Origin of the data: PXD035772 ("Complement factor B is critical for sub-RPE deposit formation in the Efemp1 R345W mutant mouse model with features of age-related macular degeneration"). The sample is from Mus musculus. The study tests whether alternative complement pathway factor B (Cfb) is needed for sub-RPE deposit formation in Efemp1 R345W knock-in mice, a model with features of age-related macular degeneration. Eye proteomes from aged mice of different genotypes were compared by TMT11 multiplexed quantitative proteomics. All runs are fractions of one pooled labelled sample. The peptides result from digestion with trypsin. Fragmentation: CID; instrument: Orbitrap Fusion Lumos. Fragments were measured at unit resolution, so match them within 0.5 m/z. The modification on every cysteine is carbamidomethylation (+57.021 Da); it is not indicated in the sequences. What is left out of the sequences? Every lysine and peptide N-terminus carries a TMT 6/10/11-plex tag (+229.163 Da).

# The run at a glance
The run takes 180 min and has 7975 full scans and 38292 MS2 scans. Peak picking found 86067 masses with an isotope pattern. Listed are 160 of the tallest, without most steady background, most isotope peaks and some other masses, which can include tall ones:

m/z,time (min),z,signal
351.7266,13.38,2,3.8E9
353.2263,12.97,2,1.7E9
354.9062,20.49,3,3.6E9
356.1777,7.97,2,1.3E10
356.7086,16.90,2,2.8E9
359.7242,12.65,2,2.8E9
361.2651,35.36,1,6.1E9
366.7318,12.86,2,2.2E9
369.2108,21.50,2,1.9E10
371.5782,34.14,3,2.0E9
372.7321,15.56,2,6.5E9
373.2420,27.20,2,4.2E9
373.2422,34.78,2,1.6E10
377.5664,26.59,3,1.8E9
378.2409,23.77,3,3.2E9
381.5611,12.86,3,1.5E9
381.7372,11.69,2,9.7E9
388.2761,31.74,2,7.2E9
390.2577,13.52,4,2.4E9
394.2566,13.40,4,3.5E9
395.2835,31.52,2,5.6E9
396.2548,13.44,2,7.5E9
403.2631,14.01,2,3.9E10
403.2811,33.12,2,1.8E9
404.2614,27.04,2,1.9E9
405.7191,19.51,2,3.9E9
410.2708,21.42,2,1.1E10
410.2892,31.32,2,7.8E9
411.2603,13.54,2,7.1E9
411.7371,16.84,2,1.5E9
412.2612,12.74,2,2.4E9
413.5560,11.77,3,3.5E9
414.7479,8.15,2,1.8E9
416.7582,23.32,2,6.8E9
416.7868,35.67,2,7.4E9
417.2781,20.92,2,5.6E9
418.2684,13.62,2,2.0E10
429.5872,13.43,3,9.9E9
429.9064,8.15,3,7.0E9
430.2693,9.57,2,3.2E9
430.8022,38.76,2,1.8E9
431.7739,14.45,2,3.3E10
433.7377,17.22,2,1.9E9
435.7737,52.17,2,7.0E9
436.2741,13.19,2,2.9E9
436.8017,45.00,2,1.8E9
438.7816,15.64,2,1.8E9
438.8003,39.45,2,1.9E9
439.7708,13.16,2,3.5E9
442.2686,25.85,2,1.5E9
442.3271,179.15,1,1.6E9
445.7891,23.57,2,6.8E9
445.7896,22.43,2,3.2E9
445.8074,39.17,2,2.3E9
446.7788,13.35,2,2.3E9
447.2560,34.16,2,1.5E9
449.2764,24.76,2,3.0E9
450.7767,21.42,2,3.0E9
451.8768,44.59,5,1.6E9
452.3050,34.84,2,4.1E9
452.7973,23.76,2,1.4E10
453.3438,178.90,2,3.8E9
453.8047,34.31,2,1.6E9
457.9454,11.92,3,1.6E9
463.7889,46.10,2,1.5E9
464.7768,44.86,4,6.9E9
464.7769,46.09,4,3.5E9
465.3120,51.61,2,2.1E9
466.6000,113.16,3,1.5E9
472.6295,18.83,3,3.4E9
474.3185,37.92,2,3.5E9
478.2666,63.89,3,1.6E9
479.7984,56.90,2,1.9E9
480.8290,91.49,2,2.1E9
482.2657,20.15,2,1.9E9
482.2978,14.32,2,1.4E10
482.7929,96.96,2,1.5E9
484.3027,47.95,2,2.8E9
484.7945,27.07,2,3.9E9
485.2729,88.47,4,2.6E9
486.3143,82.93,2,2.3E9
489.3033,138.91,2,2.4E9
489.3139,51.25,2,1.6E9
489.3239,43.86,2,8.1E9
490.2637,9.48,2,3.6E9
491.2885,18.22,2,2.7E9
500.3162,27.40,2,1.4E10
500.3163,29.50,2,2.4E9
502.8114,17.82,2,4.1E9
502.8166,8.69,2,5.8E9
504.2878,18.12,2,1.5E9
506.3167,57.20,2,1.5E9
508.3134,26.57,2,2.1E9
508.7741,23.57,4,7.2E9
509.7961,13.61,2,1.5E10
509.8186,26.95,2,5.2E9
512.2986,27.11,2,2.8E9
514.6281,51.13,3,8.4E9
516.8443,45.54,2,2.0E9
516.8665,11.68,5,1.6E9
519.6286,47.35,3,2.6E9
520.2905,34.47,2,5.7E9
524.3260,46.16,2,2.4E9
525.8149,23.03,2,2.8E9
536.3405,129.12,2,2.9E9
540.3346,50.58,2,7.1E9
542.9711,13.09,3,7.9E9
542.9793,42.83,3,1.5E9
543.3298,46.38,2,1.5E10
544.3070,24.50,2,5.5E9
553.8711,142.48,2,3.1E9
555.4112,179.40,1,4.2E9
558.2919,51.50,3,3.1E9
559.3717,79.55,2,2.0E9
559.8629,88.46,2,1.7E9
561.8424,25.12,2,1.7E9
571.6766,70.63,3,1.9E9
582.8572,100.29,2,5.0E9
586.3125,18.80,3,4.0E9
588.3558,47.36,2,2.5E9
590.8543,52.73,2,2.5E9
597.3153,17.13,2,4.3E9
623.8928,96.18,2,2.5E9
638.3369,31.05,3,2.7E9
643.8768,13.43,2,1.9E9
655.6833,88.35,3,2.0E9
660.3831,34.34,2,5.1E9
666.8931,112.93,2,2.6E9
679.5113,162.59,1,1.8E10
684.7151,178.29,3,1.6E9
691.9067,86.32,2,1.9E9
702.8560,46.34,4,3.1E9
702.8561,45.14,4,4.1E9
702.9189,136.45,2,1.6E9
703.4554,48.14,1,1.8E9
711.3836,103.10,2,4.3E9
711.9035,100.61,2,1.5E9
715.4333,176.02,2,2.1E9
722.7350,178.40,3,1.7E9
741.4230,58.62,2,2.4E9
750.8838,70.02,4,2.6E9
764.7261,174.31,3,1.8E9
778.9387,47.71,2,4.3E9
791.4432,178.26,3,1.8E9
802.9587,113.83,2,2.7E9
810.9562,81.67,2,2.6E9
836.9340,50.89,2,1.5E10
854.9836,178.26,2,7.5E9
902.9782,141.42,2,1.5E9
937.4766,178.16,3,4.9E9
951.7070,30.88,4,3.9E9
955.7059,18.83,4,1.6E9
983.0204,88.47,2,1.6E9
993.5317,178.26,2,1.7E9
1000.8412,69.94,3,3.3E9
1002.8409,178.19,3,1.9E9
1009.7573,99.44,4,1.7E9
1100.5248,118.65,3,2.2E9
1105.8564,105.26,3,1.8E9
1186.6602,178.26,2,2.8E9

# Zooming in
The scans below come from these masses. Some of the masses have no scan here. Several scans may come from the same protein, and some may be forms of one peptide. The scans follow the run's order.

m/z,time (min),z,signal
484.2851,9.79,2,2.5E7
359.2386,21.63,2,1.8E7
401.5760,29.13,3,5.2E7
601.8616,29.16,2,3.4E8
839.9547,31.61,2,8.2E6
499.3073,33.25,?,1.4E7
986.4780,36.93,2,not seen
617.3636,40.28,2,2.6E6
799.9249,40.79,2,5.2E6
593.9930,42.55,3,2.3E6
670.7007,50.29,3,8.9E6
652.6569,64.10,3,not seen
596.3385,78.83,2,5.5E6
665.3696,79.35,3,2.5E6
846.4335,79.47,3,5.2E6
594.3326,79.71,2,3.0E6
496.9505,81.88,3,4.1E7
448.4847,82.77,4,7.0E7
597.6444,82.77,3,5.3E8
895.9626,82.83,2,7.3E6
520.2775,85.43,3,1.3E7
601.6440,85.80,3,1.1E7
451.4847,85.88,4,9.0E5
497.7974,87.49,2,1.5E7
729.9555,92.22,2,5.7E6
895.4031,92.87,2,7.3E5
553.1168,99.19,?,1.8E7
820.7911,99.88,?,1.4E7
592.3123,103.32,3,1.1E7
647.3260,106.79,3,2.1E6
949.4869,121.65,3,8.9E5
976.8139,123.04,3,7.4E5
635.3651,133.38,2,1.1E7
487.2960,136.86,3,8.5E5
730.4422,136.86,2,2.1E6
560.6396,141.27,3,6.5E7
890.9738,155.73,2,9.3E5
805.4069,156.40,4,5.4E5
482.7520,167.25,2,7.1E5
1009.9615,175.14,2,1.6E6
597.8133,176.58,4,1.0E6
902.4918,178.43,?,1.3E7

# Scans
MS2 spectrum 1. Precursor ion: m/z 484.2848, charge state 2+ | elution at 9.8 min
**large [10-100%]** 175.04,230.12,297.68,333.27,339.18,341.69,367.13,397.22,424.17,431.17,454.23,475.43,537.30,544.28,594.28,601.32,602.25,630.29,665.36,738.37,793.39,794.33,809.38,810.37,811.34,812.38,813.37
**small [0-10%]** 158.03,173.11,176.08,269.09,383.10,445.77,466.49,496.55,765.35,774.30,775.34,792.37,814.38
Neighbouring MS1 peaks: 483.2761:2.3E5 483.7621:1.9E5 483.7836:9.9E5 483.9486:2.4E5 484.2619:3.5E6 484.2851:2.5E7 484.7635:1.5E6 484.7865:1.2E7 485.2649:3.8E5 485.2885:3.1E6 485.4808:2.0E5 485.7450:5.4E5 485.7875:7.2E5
Call: HGLGAQR - 99%
From: Adipocyte enhancer-binding protein 1 (Aebp1, Q640N1)
Interpreted peaks: 158.03 y_1-17 | 175.04 y_1 | 297.68 b_4(2+) | 333.27 b_5(2+) | 339.18 a_1 | 367.13 b_1 | 397.22 b_6(2+) | 424.17 b_2 | 431.17 y_4 | 475.43 precursor-18(2+) | 537.30 b_3 | 544.28 y_5 | 594.28 b_4 | 601.32 y_6 | 602.25 y_6 iso1 | 665.36 b_5 | 775.34 b_6-18 | 793.39 b_6 | 794.33 b_6 iso1

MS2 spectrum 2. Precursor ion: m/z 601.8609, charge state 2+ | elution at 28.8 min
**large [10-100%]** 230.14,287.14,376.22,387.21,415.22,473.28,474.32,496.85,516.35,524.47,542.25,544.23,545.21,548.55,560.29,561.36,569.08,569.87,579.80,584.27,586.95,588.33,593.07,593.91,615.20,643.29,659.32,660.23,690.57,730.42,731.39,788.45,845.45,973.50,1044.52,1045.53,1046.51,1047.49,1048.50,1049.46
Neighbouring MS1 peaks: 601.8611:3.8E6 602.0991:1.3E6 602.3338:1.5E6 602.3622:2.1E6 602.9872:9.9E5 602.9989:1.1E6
Call: GQEVSPK - 99%
From: Ubiquitin carboxyl-terminal hydrolase isozyme L1 (Uchl1, Q9R0P9)
Interpreted peaks: 287.14 b_1 | 376.22 y_1 | 387.21 a_2 | 415.22 b_2 | 473.28 y_2 | 474.32 y_2 iso1 | 516.35 a_3 | 542.25 y_3-18 | 544.23 b_3 | 545.21 b_3 iso1 | 560.29 y_3 | 561.36 y_3 iso1 | 593.07 precursor-18(2+) | 643.29 b_4 | 659.32 y_4 | 660.23 y_4 iso1 | 730.42 b_5 | 731.39 b_5 iso1 | 788.45 y_5

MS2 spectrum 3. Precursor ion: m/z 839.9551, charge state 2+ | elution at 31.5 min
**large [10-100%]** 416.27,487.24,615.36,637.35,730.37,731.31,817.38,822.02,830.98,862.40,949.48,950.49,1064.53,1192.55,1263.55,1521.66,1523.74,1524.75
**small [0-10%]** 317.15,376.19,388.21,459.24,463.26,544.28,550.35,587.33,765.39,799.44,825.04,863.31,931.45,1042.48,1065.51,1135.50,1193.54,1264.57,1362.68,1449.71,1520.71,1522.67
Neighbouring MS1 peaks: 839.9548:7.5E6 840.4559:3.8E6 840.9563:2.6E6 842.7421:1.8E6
Call: SVAGADSPQSSSK - 99%
From: Isoleucine--tRNA ligase, mitochondrial (Iars2, Q8BIJ6)
Interpreted peaks: 317.15 b_1 | 376.19 y_1 | 388.21 a_2 | 416.27 b_2 | 459.24 a_3 | 463.26 y_2 | 487.24 b_3 | 544.28 b_4 | 550.35 y_3 | 587.33 a_5 | 615.36 b_5 | 637.35 y_4 | 730.37 b_6 | 731.31 b_6 iso1 | 765.39 y_5 | 799.44 b_7-18 | 817.38 b_7 | 830.98 precursor-18(2+) | 862.40 y_6 | 863.31 y_6 iso1 | 931.45 y_7-18 | 949.48 y_7 | 950.49 y_7 iso1 | 1042.48 b_9 | 1064.53 y_8 | 1065.51 y_8 iso1 | 1135.50 y_9 | 1192.55 y_10 | 1193.54 y_10 iso1 | 1263.55 y_11 | 1264.57 y_11 iso1 | 1362.68 y_12

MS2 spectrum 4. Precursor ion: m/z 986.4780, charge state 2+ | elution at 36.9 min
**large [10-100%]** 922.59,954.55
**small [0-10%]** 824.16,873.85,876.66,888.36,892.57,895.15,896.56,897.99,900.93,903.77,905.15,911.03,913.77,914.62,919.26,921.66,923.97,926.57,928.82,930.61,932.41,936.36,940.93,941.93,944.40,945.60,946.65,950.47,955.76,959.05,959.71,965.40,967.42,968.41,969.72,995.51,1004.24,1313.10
Call: ASSGGGGGGLM(+15.99)EEM(+15.99)NK - 60%
From: Ena/VASP-like protein (Evl, P70429), if the peptide is right
Interpreted peaks: 930.61 b_10

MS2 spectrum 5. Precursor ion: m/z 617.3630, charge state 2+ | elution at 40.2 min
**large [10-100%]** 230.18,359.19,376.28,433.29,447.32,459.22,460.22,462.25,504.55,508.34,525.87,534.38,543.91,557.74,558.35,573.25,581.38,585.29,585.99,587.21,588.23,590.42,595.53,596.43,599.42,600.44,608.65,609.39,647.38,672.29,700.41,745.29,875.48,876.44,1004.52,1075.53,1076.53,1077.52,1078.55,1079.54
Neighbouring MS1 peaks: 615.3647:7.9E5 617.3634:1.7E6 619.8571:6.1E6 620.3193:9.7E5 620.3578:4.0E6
Call: ENNITGK - 99%
From: Mitogen-activated protein kinase kinase kinase 20 (Map3k20, Q9ESL4)
Interpreted peaks: 359.19 b_1 | 376.28 y_1 | 433.29 y_2 | 534.38 y_3 | 587.21 b_3 | 588.23 b_3 iso1 | 608.65 precursor-18(2+) | 647.38 y_4 | 700.41 b_4 | 875.48 y_6 | 876.44 y_6 iso1

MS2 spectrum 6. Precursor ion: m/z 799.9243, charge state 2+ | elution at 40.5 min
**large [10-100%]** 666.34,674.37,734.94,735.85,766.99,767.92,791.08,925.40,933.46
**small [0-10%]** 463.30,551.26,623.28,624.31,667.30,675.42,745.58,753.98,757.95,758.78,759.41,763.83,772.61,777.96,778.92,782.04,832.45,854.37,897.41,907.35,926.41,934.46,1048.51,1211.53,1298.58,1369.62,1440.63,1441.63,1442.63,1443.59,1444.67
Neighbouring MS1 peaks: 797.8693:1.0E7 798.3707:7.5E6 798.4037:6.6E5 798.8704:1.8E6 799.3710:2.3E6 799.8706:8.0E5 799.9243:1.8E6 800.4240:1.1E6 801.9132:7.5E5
Call: ASYDTSAPNSK - 99%
From: N(6)-adenosine-methyltransferase non-catalytic subunit METTL14 (Mettl14, Q3UIK4)
Interpreted peaks: 463.30 y_2 | 551.26 b_3 | 666.34 b_4 | 667.30 b_4 iso1 | 674.37 y_4 | 675.42 y_4 iso1 | 745.58 y_5 | 791.08 precursor-18(2+) | 832.45 y_6 | 854.37 b_6 | 897.41 a_7 | 907.35 b_7-18 | 925.40 b_7 | 926.41 b_7 iso1 | 933.46 y_7 | 934.46 y_7 iso1 | 1048.51 y_8 | 1211.53 y_9 | 1298.58 y_10

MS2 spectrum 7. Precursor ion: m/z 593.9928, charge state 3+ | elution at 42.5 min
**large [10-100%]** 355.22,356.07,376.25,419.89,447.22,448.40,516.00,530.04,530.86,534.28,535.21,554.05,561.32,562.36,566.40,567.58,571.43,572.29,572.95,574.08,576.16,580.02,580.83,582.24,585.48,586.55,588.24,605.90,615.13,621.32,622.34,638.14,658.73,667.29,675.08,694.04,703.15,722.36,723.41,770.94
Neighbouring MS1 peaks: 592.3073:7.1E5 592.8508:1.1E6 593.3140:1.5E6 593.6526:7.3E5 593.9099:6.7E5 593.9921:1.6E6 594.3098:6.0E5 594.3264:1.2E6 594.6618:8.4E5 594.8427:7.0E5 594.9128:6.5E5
Call: VTAHAEGYTSSAK - 99%
From: Adipocyte enhancer-binding protein 1 (Aebp1, Q640N1)
Interpreted peaks: 355.22 b_5(2+) | 376.25 y_1 | 419.89 b_6(2+) | 447.22 y_2 | 448.40 b_7(2+) | 530.04 b_8(2+) | 534.28 y_3 | 535.21 y_3 iso1 | 571.43 b_9-18(2+) or y_9(2+) | 580.02 b_9(2+) | 588.24 precursor-18(3+) | 621.32 y_4 | 722.36 y_5 | 723.41 y_5 iso1

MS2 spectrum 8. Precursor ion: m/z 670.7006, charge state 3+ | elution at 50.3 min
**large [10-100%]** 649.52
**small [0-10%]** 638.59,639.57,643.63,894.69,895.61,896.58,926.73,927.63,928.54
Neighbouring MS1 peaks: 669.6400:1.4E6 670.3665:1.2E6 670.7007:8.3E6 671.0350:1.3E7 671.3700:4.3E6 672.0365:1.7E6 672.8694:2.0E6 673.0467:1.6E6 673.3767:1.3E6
Call: GVVRPSM(+15.99)SQCSSLK - 60%
From: IQ motif and SEC7 domain-containing protein 1 (Iqsec1, Q8R0S2), if the peptide is right
Interpreted peaks: no ion series assigned

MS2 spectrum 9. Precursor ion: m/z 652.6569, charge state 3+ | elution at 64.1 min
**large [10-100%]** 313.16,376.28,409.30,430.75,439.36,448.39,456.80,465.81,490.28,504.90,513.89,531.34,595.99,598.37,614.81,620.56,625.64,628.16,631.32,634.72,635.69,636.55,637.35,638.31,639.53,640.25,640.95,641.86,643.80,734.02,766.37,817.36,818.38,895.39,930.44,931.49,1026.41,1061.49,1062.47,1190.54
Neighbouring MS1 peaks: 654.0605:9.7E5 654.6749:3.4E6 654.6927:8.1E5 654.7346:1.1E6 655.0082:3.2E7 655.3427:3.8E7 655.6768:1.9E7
Call: ASSGGGGGGLMEEM(+15.99)NK - 99%
From: Ena/VASP-like protein (Evl, P70429)
Interpreted peaks: 376.28 y_1 | 409.30 b_9(2+) | 448.39 y_5(2+) | 456.80 b_10-18(2+) | 465.81 b_10(2+) | 490.28 y_2 | 513.89 y_6(2+) | 531.34 b_11(2+) | 595.99 b_12(2+) | 637.35 y_3 | 638.31 y_3 iso1 | 734.02 b_14(2+) | 766.37 y_4 | 817.36 b_9 | 818.38 b_9 iso1 | 895.39 y_5 | 930.44 b_10 | 931.49 b_10 iso1 | 1026.41 y_6 | 1061.49 b_11 | 1062.47 b_11 iso1 | 1190.54 b_12

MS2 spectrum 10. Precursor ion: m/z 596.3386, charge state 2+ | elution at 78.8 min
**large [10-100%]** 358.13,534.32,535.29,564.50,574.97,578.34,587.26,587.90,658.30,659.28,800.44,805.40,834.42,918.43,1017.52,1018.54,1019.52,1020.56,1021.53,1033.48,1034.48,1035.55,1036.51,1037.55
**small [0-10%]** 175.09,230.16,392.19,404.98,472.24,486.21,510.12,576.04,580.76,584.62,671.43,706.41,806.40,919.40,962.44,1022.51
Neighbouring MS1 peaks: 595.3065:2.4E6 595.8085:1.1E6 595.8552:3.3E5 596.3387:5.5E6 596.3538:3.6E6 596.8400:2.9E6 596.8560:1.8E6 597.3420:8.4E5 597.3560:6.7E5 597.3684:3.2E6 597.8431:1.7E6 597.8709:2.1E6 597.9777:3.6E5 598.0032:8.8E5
Call: QQGDFLVR - 98%
From: Tyrosine-protein kinase Fer (Fer, P70451)
Interpreted peaks: 175.09 y_1 | 358.13 b_1 | 486.21 b_2 | 534.32 y_4 | 535.29 y_4 iso1 | 587.26 precursor-18(2+) | 658.30 b_4 | 659.28 b_4 iso1 | 706.41 y_6 | 805.40 b_5 | 806.40 b_5 iso1 | 834.42 y_7 | 918.43 b_6 | 919.40 b_6 iso1 | 1017.52 b_7

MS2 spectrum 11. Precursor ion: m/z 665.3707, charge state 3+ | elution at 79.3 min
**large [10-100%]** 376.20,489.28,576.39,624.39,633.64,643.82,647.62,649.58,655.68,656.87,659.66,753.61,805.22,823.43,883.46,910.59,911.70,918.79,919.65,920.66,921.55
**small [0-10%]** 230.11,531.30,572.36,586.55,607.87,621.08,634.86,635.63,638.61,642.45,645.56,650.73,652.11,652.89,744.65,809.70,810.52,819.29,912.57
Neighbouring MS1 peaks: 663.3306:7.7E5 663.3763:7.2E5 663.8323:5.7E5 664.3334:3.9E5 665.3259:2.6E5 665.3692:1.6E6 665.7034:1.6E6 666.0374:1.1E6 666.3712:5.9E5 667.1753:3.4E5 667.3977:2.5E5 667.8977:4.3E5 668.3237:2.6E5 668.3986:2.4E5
Call: GVVRPSMSQCSSLK - 90%
From: IQ motif and SEC7 domain-containing protein 1 (Iqsec1, Q8R0S2)
Interpreted peaks: 376.20 y_1 | 489.28 y_2 | 576.39 y_3 | 586.55 b_9(2+) | 624.39 b_4-17 | 659.66 precursor-18(3+) | 753.61 b_12(2+) | 805.22 y_12(2+) | 809.70 b_13(2+) | 823.43 y_5

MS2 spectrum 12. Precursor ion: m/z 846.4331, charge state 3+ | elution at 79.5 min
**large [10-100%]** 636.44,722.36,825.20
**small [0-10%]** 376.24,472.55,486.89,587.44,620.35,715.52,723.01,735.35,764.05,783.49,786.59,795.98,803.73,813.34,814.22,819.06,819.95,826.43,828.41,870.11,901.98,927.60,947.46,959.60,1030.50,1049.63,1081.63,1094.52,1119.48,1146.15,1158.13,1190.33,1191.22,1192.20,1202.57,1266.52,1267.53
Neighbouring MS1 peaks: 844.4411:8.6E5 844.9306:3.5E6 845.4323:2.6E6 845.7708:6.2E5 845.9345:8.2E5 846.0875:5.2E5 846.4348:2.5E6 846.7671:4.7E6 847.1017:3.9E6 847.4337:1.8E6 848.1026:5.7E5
Call: KQPCPSDGDM(+15.99)VIDEDK - 99%
From: PC4 and SFRS1-interacting protein (Psip1, Q99JF8)
Interpreted peaks: 376.24 y_1 | 486.89 b_4(2+) | 587.44 b_1 | 620.35 y_3 | 636.44 b_7(2+) | 715.52 b_2 | 722.36 b_9(2+) | 735.35 y_4 | 795.98 b_10(2+) | 901.98 b_12(2+) | 947.46 y_6 | 959.60 b_13(2+) | 1081.63 b_15(2+) | 1094.52 y_7 | 1266.52 y_9 | 1267.53 y_9 iso1

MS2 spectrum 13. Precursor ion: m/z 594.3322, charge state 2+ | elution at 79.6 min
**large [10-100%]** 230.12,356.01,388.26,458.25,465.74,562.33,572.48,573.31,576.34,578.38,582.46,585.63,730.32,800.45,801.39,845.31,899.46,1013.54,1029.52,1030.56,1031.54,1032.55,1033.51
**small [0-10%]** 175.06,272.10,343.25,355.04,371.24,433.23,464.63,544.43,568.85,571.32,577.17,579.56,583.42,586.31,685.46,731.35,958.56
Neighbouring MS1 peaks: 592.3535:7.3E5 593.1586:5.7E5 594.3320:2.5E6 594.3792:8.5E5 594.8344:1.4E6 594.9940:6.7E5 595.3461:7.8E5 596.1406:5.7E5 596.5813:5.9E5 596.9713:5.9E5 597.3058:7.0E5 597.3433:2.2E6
Call: IDNLDVNR - 99%
From: PC4 and SFRS1-interacting protein (Psip1, Q99JF8)
Interpreted peaks: 175.06 y_1 | 272.10 y_2-17 | 343.25 b_1 | 371.24 y_3-17 | 388.26 y_3 | 458.25 b_2 | 544.43 a_3 | 572.48 b_3 | 573.31 b_3 iso1 | 585.63 precursor-18(2+) | 685.46 b_4 | 730.32 y_6 | 731.35 y_6 iso1 | 800.45 b_5 | 801.39 b_5 iso1 | 845.31 y_7 | 899.46 b_6 | 1013.54 b_7

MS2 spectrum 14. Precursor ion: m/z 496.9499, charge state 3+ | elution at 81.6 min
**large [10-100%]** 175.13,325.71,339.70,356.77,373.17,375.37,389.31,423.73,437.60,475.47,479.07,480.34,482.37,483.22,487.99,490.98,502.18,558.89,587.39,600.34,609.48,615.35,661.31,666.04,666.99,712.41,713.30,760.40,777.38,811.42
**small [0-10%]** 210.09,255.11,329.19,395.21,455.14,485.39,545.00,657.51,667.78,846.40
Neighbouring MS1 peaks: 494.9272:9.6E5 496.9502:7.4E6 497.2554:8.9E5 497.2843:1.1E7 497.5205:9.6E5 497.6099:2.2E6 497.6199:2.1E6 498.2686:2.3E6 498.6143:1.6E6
Call: RYEVPLETPR - 99%
From: Lysosomal alpha-glucosidase (Gaa, P70699)
Interpreted peaks: 175.13 y_1 | 255.11 y_2-17 | 339.70 b_3(2+) | 356.77 y_6(2+) | 373.17 y_3 | 389.31 b_4(2+) | 437.60 b_5(2+) | 490.98 precursor-18(3+) | 502.18 y_4 | 558.89 b_7(2+) | 600.34 b_8-18(2+) | 609.48 b_8(2+) | 615.35 y_5 | 661.31 b_3-17 | 712.41 y_6 | 713.30 y_6 iso1 | 760.40 b_4-17 | 777.38 b_4 | 811.42 y_7

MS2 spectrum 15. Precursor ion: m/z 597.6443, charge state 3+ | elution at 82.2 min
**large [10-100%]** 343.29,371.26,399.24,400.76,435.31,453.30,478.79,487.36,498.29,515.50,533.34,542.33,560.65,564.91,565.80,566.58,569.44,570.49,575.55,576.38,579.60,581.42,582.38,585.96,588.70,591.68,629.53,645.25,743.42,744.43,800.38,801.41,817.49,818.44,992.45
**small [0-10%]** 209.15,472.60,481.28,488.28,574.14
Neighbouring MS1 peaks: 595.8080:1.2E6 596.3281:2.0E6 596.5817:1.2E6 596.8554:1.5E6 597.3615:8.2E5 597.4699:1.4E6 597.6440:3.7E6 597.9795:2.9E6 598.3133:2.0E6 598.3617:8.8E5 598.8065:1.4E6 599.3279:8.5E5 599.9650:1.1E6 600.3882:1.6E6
Call: LAQSNGW(+3.99)GVM(+15.99)VSHR - 90%
From: Alpha-enolase (Eno1, P17182) (or a close relative)
Interpreted peaks: 343.29 b_1 | 399.24 y_3 | 400.76 b_6(2+) or y_7(2+) | 481.28 y_4-17 | 498.29 y_4 | 542.33 b_3 | 564.91 b_9-18(2+) | 574.14 b_9(2+) | 591.68 precursor-18(3+) | 629.53 b_4 | 645.25 y_5 | 743.42 b_5 | 744.43 y_6

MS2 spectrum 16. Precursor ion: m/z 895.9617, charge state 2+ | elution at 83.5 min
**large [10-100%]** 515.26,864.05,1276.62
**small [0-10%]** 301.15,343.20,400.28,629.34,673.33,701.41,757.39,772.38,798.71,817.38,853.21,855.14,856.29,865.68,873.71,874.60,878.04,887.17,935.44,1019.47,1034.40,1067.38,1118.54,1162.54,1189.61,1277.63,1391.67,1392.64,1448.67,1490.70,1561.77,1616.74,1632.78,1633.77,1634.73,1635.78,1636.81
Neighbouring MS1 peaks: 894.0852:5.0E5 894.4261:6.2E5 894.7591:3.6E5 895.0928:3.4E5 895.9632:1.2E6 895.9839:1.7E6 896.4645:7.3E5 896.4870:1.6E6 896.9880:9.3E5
Call: LAQSNGW(+3.99)GVM(+15.99)VSHR - 30%; alternatively VSVCSWAVCLGAGPV - 20%
More than one sequence is compatible with the scan.
From: Alpha-enolase (Eno1, P17182) (or a close relative), if the peptide is right
Interpreted peaks under the best match: 343.20 b_1 | 629.34 b_4 | 772.38 a_6 | 887.17 precursor-18(2+) | 1019.47 a_8 | 1118.54 a_9 | 1162.54 y_10 | 1276.62 b_10-17 | 1277.63 b_10-17 iso1 | 1448.67 y_13 | 1616.74 b_13

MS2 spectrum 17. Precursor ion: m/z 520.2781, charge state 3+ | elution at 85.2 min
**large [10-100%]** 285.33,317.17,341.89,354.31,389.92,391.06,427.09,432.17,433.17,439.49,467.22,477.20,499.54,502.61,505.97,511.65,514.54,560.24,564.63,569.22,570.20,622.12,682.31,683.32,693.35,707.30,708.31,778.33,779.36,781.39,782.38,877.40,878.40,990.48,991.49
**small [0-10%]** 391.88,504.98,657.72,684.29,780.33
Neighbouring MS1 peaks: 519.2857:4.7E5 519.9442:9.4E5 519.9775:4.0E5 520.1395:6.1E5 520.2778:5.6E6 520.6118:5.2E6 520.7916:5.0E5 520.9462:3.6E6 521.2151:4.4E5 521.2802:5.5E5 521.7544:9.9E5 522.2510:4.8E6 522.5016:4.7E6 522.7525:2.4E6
Call: DGTGFAVIHDAAR - 99%
From: Cyclin-dependent kinase 4 inhibitor C (Cdkn2c, Q60772)
Interpreted peaks: 317.17 y_3 | 341.89 y_6(2+) | 354.31 b_5(2+) | 389.92 b_6(2+) | 427.09 y_8(2+) | 432.17 y_4 | 439.49 b_7(2+) | 514.54 precursor-18(3+) | 560.24 b_4 | 564.63 b_9(2+) | 569.22 y_5 | 622.12 b_10(2+) | 657.72 b_11(2+) | 682.31 y_6 | 693.35 b_12(2+) | 707.30 b_5 | 778.33 b_6 | 781.39 y_7 | 877.40 b_7 | 990.48 b_8

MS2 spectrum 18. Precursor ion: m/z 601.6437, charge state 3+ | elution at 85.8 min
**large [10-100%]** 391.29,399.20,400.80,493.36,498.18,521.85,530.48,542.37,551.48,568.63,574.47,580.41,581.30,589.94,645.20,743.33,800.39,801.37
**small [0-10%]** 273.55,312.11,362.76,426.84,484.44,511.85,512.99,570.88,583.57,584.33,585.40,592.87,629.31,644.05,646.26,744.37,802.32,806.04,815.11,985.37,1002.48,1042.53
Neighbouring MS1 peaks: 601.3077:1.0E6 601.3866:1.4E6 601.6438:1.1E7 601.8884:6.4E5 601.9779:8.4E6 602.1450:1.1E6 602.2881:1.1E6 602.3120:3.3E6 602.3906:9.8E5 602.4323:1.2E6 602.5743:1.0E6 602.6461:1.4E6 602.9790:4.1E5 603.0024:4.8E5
Relative to scan 15, this peptide measures about 12.00 Da heavier. The peaks in common include scan 15's b_3, b_4, b_5, y_3, y_4, y_5 and y_6.
Call: LAQSNGW(+15.99)GVM(+15.99)VSHR - 90%
From: Alpha-enolase (Eno1, P17182) (or a close relative)
Interpreted peaks: 312.11 y_2 | 399.20 y_3 | 498.18 y_4 | 530.48 b_8(2+) | 542.37 b_3 | 570.88 b_9-18(2+) | 629.31 b_4 | 645.20 y_5 | 646.26 y_5 iso1 | 743.33 b_5 | 744.37 y_6 | 800.39 b_6 | 806.04 b_13-18(2+) | 815.11 b_13(2+) | 1002.48 b_7

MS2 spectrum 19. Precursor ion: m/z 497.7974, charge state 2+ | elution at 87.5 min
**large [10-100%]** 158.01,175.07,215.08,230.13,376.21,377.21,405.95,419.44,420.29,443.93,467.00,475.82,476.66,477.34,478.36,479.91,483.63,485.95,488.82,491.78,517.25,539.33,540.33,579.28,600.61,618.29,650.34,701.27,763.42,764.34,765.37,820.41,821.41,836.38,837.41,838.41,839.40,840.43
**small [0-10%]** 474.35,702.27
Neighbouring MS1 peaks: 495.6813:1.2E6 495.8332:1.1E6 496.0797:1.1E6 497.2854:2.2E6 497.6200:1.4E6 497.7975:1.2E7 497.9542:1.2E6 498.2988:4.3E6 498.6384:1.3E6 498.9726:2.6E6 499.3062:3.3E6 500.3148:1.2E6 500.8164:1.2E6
Call: FTTALGR - 98%
From: Signal transducer and transcription activator 6 (Stat6, P52633)
Interpreted peaks: 158.01 y_1-17 | 175.07 y_1 | 215.08 y_2-17 | 377.21 b_1 | 488.82 precursor-18(2+) | 517.25 y_5 | 579.28 b_3 | 618.29 y_6 | 650.34 b_4 | 763.42 b_5 | 764.34 b_5 iso1 | 820.41 b_6 | 821.41 b_6 iso1

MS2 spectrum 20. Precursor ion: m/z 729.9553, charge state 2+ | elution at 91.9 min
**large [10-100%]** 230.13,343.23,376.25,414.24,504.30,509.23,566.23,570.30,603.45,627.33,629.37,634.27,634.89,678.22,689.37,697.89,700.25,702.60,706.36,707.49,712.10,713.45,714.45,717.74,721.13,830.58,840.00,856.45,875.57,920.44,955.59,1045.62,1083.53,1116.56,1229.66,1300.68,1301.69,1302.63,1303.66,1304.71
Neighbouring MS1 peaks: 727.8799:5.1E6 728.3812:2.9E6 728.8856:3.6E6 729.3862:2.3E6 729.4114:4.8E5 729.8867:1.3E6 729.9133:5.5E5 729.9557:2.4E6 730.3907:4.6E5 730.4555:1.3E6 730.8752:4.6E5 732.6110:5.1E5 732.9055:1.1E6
Call: LASQVQVQK - 99%
From: Exosome complex component 10 (Exosc10, P56960)
Interpreted peaks: 343.23 b_1 | 376.25 y_1 | 414.24 b_2 | 504.30 y_2 | 603.45 y_3 | 629.37 b_4 | 721.13 precursor-18(2+) | 830.58 y_5 | 856.45 b_6 | 955.59 b_7 | 1045.62 y_7 | 1083.53 b_8 | 1116.56 y_8

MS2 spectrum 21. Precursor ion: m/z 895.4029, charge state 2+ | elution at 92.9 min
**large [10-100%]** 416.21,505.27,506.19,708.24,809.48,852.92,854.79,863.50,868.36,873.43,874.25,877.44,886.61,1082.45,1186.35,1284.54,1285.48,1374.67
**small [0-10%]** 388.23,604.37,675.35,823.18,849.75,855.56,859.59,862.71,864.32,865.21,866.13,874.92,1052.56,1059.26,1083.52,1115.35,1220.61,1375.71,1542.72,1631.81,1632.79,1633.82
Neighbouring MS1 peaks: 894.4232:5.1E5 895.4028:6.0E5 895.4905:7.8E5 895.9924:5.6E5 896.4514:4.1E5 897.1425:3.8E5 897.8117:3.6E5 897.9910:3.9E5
Call: FQVAYEDSDCGNR - 99%
From: Atrial natriuretic peptide receptor 3 (Npr3, P70180)
Interpreted peaks: 505.27 b_2 | 506.19 y_4 | 604.37 b_3 | 675.35 b_4 | 708.24 y_6 | 823.18 y_7 | 886.61 precursor-18(2+) | 1082.45 b_7 | 1083.52 b_7 iso1 | 1115.35 y_9 | 1186.35 y_10 | 1284.54 b_9 | 1285.48 y_11

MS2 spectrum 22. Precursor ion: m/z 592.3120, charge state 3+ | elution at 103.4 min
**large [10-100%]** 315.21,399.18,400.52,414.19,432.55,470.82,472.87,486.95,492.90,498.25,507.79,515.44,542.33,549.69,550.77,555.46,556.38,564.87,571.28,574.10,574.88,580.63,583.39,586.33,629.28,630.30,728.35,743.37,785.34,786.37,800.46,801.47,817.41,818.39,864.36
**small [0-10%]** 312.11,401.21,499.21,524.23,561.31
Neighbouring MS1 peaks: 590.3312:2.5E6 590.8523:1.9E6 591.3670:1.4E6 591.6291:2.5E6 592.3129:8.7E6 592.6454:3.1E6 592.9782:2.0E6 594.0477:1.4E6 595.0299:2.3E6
Against scan 15, the neutral mass is about 16.00 Da lighter. Recurring here: that scan's b_3, b_5, y_3 and y_4. Shifted by that mass: scan 15's y_5 to 629.28, y_6 to 728.35.
Call: LAQSNGW(+3.99)GVMVSHR - 90%
From: Alpha-enolase (Eno1, P17182) (or a close relative)
Interpreted peaks: 312.11 y_2 | 315.21 a_1 or y_5(2+) | 399.18 y_3 | 414.19 b_2 | 486.95 b_7-18(2+) | 498.25 y_4 | 499.21 y_4 iso1 | 515.44 b_8-18(2+) | 524.23 b_8(2+) or b_3-18 | 542.33 b_3 | 564.87 b_9-18(2+) or y_10-18(2+) | 574.10 b_9(2+) or y_10(2+) | 586.33 precursor-18(3+) | 629.28 y_5 | 630.30 y_5 iso1 | 728.35 y_6 | 743.37 b_5 | 785.34 y_7 | 786.37 y_7 iso1 | 800.46 b_6 | 801.47 b_6 iso1

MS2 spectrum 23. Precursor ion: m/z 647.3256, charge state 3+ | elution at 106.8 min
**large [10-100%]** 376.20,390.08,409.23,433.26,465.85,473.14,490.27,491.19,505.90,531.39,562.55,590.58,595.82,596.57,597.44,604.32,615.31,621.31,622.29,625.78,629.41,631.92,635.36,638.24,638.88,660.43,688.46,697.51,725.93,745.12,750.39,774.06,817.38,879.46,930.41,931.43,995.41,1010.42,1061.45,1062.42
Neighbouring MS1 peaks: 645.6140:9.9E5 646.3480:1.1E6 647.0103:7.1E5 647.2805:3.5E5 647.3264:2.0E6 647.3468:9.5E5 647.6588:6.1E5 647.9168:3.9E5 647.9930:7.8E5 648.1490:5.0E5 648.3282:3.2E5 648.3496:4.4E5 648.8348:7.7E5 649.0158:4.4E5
Against scan 9, this peptide measures about 15.99 Da lighter. The peaks in common include scan 9's b_9(2+), b_10, b_10(2+), b_11, b_11(2+), b_12(2+), y_1 and y_2. Moved by the same mass, divided by the ion's charge: that scan's b_14(2+) to 725.93, y_3 to 621.31, y_4 to 750.39, y_5 to 879.46, y_6 to 1010.42.
Call: ASSGGGGGGLMEEMNK - 99%
From: Ena/VASP-like protein (Evl, P70429)
Interpreted peaks: 376.20 y_1 | 409.23 b_9(2+) | 465.85 b_10(2+) | 490.27 y_2 | 491.19 y_2 iso1 | 505.90 y_6(2+) | 531.39 b_11(2+) | 590.58 y_8(2+) | 595.82 b_12(2+) | 604.32 y_3-17 | 621.31 y_3 | 622.29 y_3 iso1 | 638.88 y_10-18(2+) | 660.43 b_13(2+) | 725.93 b_14(2+) | 750.39 y_4 | 817.38 b_9 | 879.46 y_5 | 930.41 b_10 | 931.43 b_10 iso1 | 1010.42 y_6 | 1061.45 b_11 | 1062.42 b_11 iso1

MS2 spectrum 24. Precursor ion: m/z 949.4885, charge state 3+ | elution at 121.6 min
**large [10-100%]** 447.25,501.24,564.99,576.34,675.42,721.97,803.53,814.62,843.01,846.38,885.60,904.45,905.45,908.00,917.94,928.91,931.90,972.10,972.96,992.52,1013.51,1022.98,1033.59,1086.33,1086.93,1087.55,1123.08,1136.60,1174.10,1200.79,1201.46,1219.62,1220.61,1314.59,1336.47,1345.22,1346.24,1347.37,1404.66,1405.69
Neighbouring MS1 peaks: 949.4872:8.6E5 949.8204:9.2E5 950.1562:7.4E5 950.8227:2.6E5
Call: RDTPFPNAWQGQGEETQVEAK - 99%
From: Adipocyte enhancer-binding protein 1 (Aebp1, Q640N1)
Interpreted peaks: 447.25 y_2 | 501.24 b_2 | 564.99 b_8(2+) | 576.34 y_3 | 675.42 y_4 | 721.97 b_10(2+) | 803.53 y_5 | 814.62 b_12(2+) | 843.01 b_13(2+) | 846.38 b_5 | 904.45 y_6 | 905.45 y_6 iso1 | 972.10 b_15(2+) | 1022.98 b_16(2+) | 1033.59 y_7 | 1086.93 b_17(2+) | 1123.08 y_18(2+) | 1200.79 b_19(2+) | 1219.62 y_9 | 1220.61 y_9 iso1 | 1314.59 b_9 | 1404.66 y_11 | 1405.69 y_11 iso1

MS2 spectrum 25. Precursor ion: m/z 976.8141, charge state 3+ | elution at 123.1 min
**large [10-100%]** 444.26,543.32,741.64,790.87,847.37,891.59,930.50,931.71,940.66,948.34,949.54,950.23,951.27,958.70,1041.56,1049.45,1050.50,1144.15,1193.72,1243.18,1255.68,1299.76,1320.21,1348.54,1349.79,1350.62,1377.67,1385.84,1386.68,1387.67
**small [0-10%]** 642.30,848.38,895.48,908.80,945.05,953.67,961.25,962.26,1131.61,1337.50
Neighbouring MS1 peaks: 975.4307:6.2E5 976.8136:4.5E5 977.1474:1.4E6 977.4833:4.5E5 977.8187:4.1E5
Call: TLVVGSAESYTSRPSDSDVSLEEDR - 99%
From: Voltage-dependent L-type calcium channel subunit beta-1 (Cacnb1, A2A542)
Interpreted peaks: 444.26 b_2 | 543.32 b_3 | 642.30 b_4 | 790.87 b_13(2+) | 847.37 y_7 | 848.38 y_7 iso1 | 940.66 b_16(2+) | 962.26 y_8 | 1041.56 b_18(2+) | 1049.45 y_9 | 1050.50 y_9 iso1 | 1144.15 y_21(2+) | 1193.72 y_22(2+) | 1243.18 y_23(2+) | 1255.68 b_22(2+) | 1299.76 y_24(2+) | 1320.21 b_23(2+) | 1337.50 b_11 | 1348.54 y_12 | 1377.67 b_24(2+)

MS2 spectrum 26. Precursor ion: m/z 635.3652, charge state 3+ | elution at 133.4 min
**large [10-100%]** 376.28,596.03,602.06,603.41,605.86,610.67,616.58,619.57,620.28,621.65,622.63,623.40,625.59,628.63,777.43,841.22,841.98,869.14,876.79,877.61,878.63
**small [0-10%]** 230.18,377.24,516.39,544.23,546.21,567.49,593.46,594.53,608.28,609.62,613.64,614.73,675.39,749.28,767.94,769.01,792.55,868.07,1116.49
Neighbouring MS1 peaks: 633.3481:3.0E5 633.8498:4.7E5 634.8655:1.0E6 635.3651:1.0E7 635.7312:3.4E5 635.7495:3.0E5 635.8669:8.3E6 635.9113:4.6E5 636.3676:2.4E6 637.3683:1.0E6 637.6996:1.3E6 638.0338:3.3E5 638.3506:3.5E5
Call: no confident match

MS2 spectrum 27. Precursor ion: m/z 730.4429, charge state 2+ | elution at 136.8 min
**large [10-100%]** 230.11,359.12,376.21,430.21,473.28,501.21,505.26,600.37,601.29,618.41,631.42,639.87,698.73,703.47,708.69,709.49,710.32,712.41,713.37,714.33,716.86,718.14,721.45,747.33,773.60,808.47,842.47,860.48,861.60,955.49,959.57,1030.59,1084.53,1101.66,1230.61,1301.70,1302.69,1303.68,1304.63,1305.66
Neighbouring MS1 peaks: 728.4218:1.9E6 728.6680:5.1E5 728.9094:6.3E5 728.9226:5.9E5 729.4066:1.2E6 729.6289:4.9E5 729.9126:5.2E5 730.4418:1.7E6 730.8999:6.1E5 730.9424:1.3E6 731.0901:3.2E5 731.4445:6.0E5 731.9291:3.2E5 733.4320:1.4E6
Call: EAAVLELEK - 99%
From: Tyrosine-protein kinase Fer (Fer, P70451)
Interpreted peaks: 359.12 b_1 | 376.21 y_1 | 430.21 b_2 | 473.28 a_3 | 501.21 b_3 | 505.26 y_2 | 600.37 b_4 | 618.41 y_3 | 713.37 b_5 | 721.45 precursor-18(2+) | 747.33 y_4 | 842.47 b_6 | 860.48 y_5 | 861.60 y_5 iso1 | 955.49 b_7 | 959.57 y_6 | 1030.59 y_7 | 1084.53 b_8 | 1101.66 y_8

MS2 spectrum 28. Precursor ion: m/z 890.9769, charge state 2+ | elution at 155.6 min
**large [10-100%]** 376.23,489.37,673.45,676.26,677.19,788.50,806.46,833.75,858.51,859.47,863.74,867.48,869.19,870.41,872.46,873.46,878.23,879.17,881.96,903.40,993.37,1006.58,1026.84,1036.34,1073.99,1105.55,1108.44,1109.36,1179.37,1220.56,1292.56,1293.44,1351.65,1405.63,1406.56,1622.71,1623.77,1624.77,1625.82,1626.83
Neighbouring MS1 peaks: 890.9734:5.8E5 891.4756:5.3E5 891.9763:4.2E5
Call: SLMDSDDDALLK - 99%
From: Short-chain dehydrogenase/reductase 3 (Dhrs3, O88876)
Interpreted peaks: 376.23 y_1 | 489.37 y_2 | 673.45 y_4 | 676.26 b_4 or y_10(2+) | 788.50 y_5 | 878.23 b_6 | 879.17 b_6 iso1 | 881.96 precursor-18(2+) | 903.40 y_6 | 993.37 b_7 | 1105.55 y_8 | 1108.44 b_8 | 1109.36 b_8 iso1 | 1179.37 b_9 | 1220.56 y_9 | 1292.56 b_10 | 1293.44 b_10 iso1 | 1351.65 y_10 | 1405.63 b_11 | 1406.56 b_11 iso1

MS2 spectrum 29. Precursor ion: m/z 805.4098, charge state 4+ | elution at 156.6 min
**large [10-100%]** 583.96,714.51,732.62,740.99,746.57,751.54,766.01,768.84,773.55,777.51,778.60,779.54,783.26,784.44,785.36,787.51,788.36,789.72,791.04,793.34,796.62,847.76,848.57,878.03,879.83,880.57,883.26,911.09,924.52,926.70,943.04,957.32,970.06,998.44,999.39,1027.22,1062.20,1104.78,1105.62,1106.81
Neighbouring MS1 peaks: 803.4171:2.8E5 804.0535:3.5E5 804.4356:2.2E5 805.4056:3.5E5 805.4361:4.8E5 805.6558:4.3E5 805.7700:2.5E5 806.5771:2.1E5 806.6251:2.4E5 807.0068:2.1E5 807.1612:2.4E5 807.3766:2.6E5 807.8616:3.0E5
Call: YM(+15.99)MIVDPAISSAGPAGSYRPYDEGLRR selected as M+1 - 25%; alternatively YMM(+15.99)IVDPAISSAGPAGSYRPYDEGLRR selected as M+1 - 10%
Localization is not certain.
From: Lysosomal alpha-glucosidase (Gaa, P70699), if the peptide is right
Interpreted peaks under the best match: 740.99 y_21(3+) | 784.44 b_4 | 847.76 y_15(2+) | 883.26 y_16(2+) or b_5 | 926.70 y_17(2+) | 970.06 y_18(2+) | 998.44 b_6 | 1062.20 y_20(2+) | 1106.81 b_19(2+)

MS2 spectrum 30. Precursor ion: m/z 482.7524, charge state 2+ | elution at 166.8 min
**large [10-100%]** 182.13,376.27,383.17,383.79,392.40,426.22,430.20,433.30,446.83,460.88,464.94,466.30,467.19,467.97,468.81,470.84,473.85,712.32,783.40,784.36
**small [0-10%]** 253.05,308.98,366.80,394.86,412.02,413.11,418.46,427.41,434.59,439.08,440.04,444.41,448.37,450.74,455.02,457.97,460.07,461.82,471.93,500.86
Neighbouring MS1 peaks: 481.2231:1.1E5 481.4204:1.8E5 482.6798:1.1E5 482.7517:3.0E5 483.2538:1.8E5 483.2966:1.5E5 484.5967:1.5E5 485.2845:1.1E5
Call: no reliable match

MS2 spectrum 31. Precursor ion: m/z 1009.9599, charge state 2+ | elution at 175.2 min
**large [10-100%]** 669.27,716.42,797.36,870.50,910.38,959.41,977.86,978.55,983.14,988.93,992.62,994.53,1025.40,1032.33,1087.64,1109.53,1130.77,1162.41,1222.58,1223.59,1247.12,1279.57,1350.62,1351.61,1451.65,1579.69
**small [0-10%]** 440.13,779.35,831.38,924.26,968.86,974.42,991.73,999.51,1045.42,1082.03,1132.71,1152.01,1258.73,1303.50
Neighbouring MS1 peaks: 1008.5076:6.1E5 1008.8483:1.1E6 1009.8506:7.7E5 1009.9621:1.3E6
Call: ICNVDYDIGATQCNF - 99%
From: Adipocyte enhancer-binding protein 1 (Aebp1, Q640N1)
Interpreted peaks: 440.13 y_3 | 669.27 y_5 | 716.42 b_4 | 779.35 y_7-18 | 797.36 y_7 | 831.38 b_5 | 910.38 y_8 | 994.53 b_6 | 1025.40 y_9 | 1109.53 b_7 | 1222.58 b_8 | 1223.59 b_8 iso1 | 1279.57 b_9 | 1303.50 y_11 | 1350.62 b_10 | 1351.61 b_10 iso1 | 1451.65 b_11 | 1579.69 b_12

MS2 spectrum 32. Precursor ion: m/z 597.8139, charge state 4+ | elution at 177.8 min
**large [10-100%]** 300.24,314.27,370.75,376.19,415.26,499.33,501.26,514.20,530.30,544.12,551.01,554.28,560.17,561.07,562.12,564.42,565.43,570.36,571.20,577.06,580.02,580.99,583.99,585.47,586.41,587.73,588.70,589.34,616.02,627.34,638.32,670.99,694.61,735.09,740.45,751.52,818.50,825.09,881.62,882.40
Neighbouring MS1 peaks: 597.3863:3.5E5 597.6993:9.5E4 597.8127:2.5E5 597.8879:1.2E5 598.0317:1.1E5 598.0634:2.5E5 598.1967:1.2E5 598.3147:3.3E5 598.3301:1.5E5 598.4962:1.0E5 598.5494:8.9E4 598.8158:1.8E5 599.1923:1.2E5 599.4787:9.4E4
Call: HFILFNNVDGHLYELDGR - 98%
From: Ubiquitin carboxyl-terminal hydrolase isozyme L1 (Uchl1, Q9R0P9)
Interpreted peaks: 314.27 b_3(2+) | 370.75 b_4(2+) | 501.26 b_6(2+) or y_13(3+) | 514.20 b_2 | 530.30 y_9(2+) | 587.73 y_10(2+) | 589.34 y_5 | 627.34 b_3 | 694.61 y_12(2+) | 740.45 b_4 | 751.52 y_13(2+) | 825.09 y_14(2+) | 881.62 y_15(2+)

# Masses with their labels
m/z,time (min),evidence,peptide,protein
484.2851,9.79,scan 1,HGLGAQR,Aebp1
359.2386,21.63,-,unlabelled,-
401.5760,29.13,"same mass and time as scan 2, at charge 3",GQEVSPK,Uchl1
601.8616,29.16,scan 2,GQEVSPK,Uchl1
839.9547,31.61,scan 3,SVAGADSPQSSSK,Iars2
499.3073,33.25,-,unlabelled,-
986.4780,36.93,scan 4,ASSGGGGGGLM(+15.99)EEM(+15.99)NK (uncertain),"Evl, if the peptide is right"
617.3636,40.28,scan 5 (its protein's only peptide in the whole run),ENNITGK,Map3k20 (rests on one peptide)
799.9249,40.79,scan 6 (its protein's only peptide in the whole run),ASYDTSAPNSK,Mettl14 (rests on one peptide)
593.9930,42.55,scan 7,VTAHAEGYTSSAK,Aebp1
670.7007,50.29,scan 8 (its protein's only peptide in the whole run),GVVRPSM(+15.99)SQCSSLK (uncertain),"Iqsec1, if the peptide is right (rests on one peptide)"
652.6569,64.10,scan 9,ASSGGGGGGLMEEM(+15.99)NK,Evl
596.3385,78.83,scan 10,QQGDFLVR,Fer
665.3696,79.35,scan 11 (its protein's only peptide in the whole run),GVVRPSMSQCSSLK,Iqsec1 (rests on one peptide)
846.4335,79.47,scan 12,KQPCPSDGDM(+15.99)VIDEDK,Psip1
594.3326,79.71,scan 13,IDNLDVNR,Psip1
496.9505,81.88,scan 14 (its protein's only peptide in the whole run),RYEVPLETPR,Gaa (rests on one peptide)
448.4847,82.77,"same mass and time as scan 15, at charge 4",LAQSNGW(+3.99)GVM(+15.99)VSHR,Eno1 (or a close relative)
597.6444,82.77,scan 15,LAQSNGW(+3.99)GVM(+15.99)VSHR,Eno1 (or a close relative)
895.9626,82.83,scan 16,LAQSNGW(+3.99)GVM(+15.99)VSHR (only a guess),"Eno1 (or a close relative), if the peptide is right"
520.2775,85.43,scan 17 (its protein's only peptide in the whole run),DGTGFAVIHDAAR,Cdkn2c (rests on one peptide)
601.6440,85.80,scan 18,LAQSNGW(+15.99)GVM(+15.99)VSHR,Eno1 (or a close relative)
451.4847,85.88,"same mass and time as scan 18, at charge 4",LAQSNGW(+15.99)GVM(+15.99)VSHR,Eno1 (or a close relative)
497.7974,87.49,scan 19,FTTALGR,Stat6
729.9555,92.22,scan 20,LASQVQVQK,Exosc10
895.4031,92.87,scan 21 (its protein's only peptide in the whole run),FQVAYEDSDCGNR,Npr3 (rests on one peptide)
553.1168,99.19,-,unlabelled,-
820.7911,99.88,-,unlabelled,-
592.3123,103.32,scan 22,LAQSNGW(+3.99)GVMVSHR,Eno1 (or a close relative)
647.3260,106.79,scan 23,ASSGGGGGGLMEEMNK,Evl
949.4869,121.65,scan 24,RDTPFPNAWQGQGEETQVEAK,Aebp1
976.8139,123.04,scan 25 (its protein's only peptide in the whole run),TLVVGSAESYTSRPSDSDVSLEEDR,Cacnb1 (rests on one peptide)
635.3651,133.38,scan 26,unlabelled,-
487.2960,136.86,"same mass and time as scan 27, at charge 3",EAAVLELEK,Fer
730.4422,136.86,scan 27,EAAVLELEK,Fer
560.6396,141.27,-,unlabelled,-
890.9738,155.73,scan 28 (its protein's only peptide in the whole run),SLMDSDDDALLK,Dhrs3 (rests on one peptide)
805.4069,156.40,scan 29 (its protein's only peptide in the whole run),YM(+15.99)MIVDPAISSAGPAGSYRPYDEGLRR selected as M+1 (only a guess),"Gaa, if the peptide is right (rests on one peptide)"
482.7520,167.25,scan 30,unlabelled,-
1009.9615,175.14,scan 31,ICNVDYDIGATQCNF,Aebp1
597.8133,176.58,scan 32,HFILFNNVDGHLYELDGR,Uchl1
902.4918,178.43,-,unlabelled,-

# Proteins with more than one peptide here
- Scans 1, 7, 24 and 31: 4 peptides of Adipocyte enhancer-binding protein 1 (Aebp1, Q640N1). These scans cover residues 195-215, 399-405 and 944-971 of its 1128 residues.
- Scans 2 and 32: 2 peptides of Ubiquitin carboxyl-terminal hydrolase isozyme L1 (Uchl1, Q9R0P9). These scans cover residues 72-78 and 161-178 of its 223 residues.
- Scans 10 and 27: 2 peptides of Tyrosine-protein kinase Fer (Fer, P70451). These scans cover residues 327-335 and 477-484 of its 823 residues.
- Scans 12 and 13: 2 peptides of PC4 and SFRS1-interacting protein (Psip1, Q99JF8). These scans cover residues 200-215 and 363-370 of its 528 residues.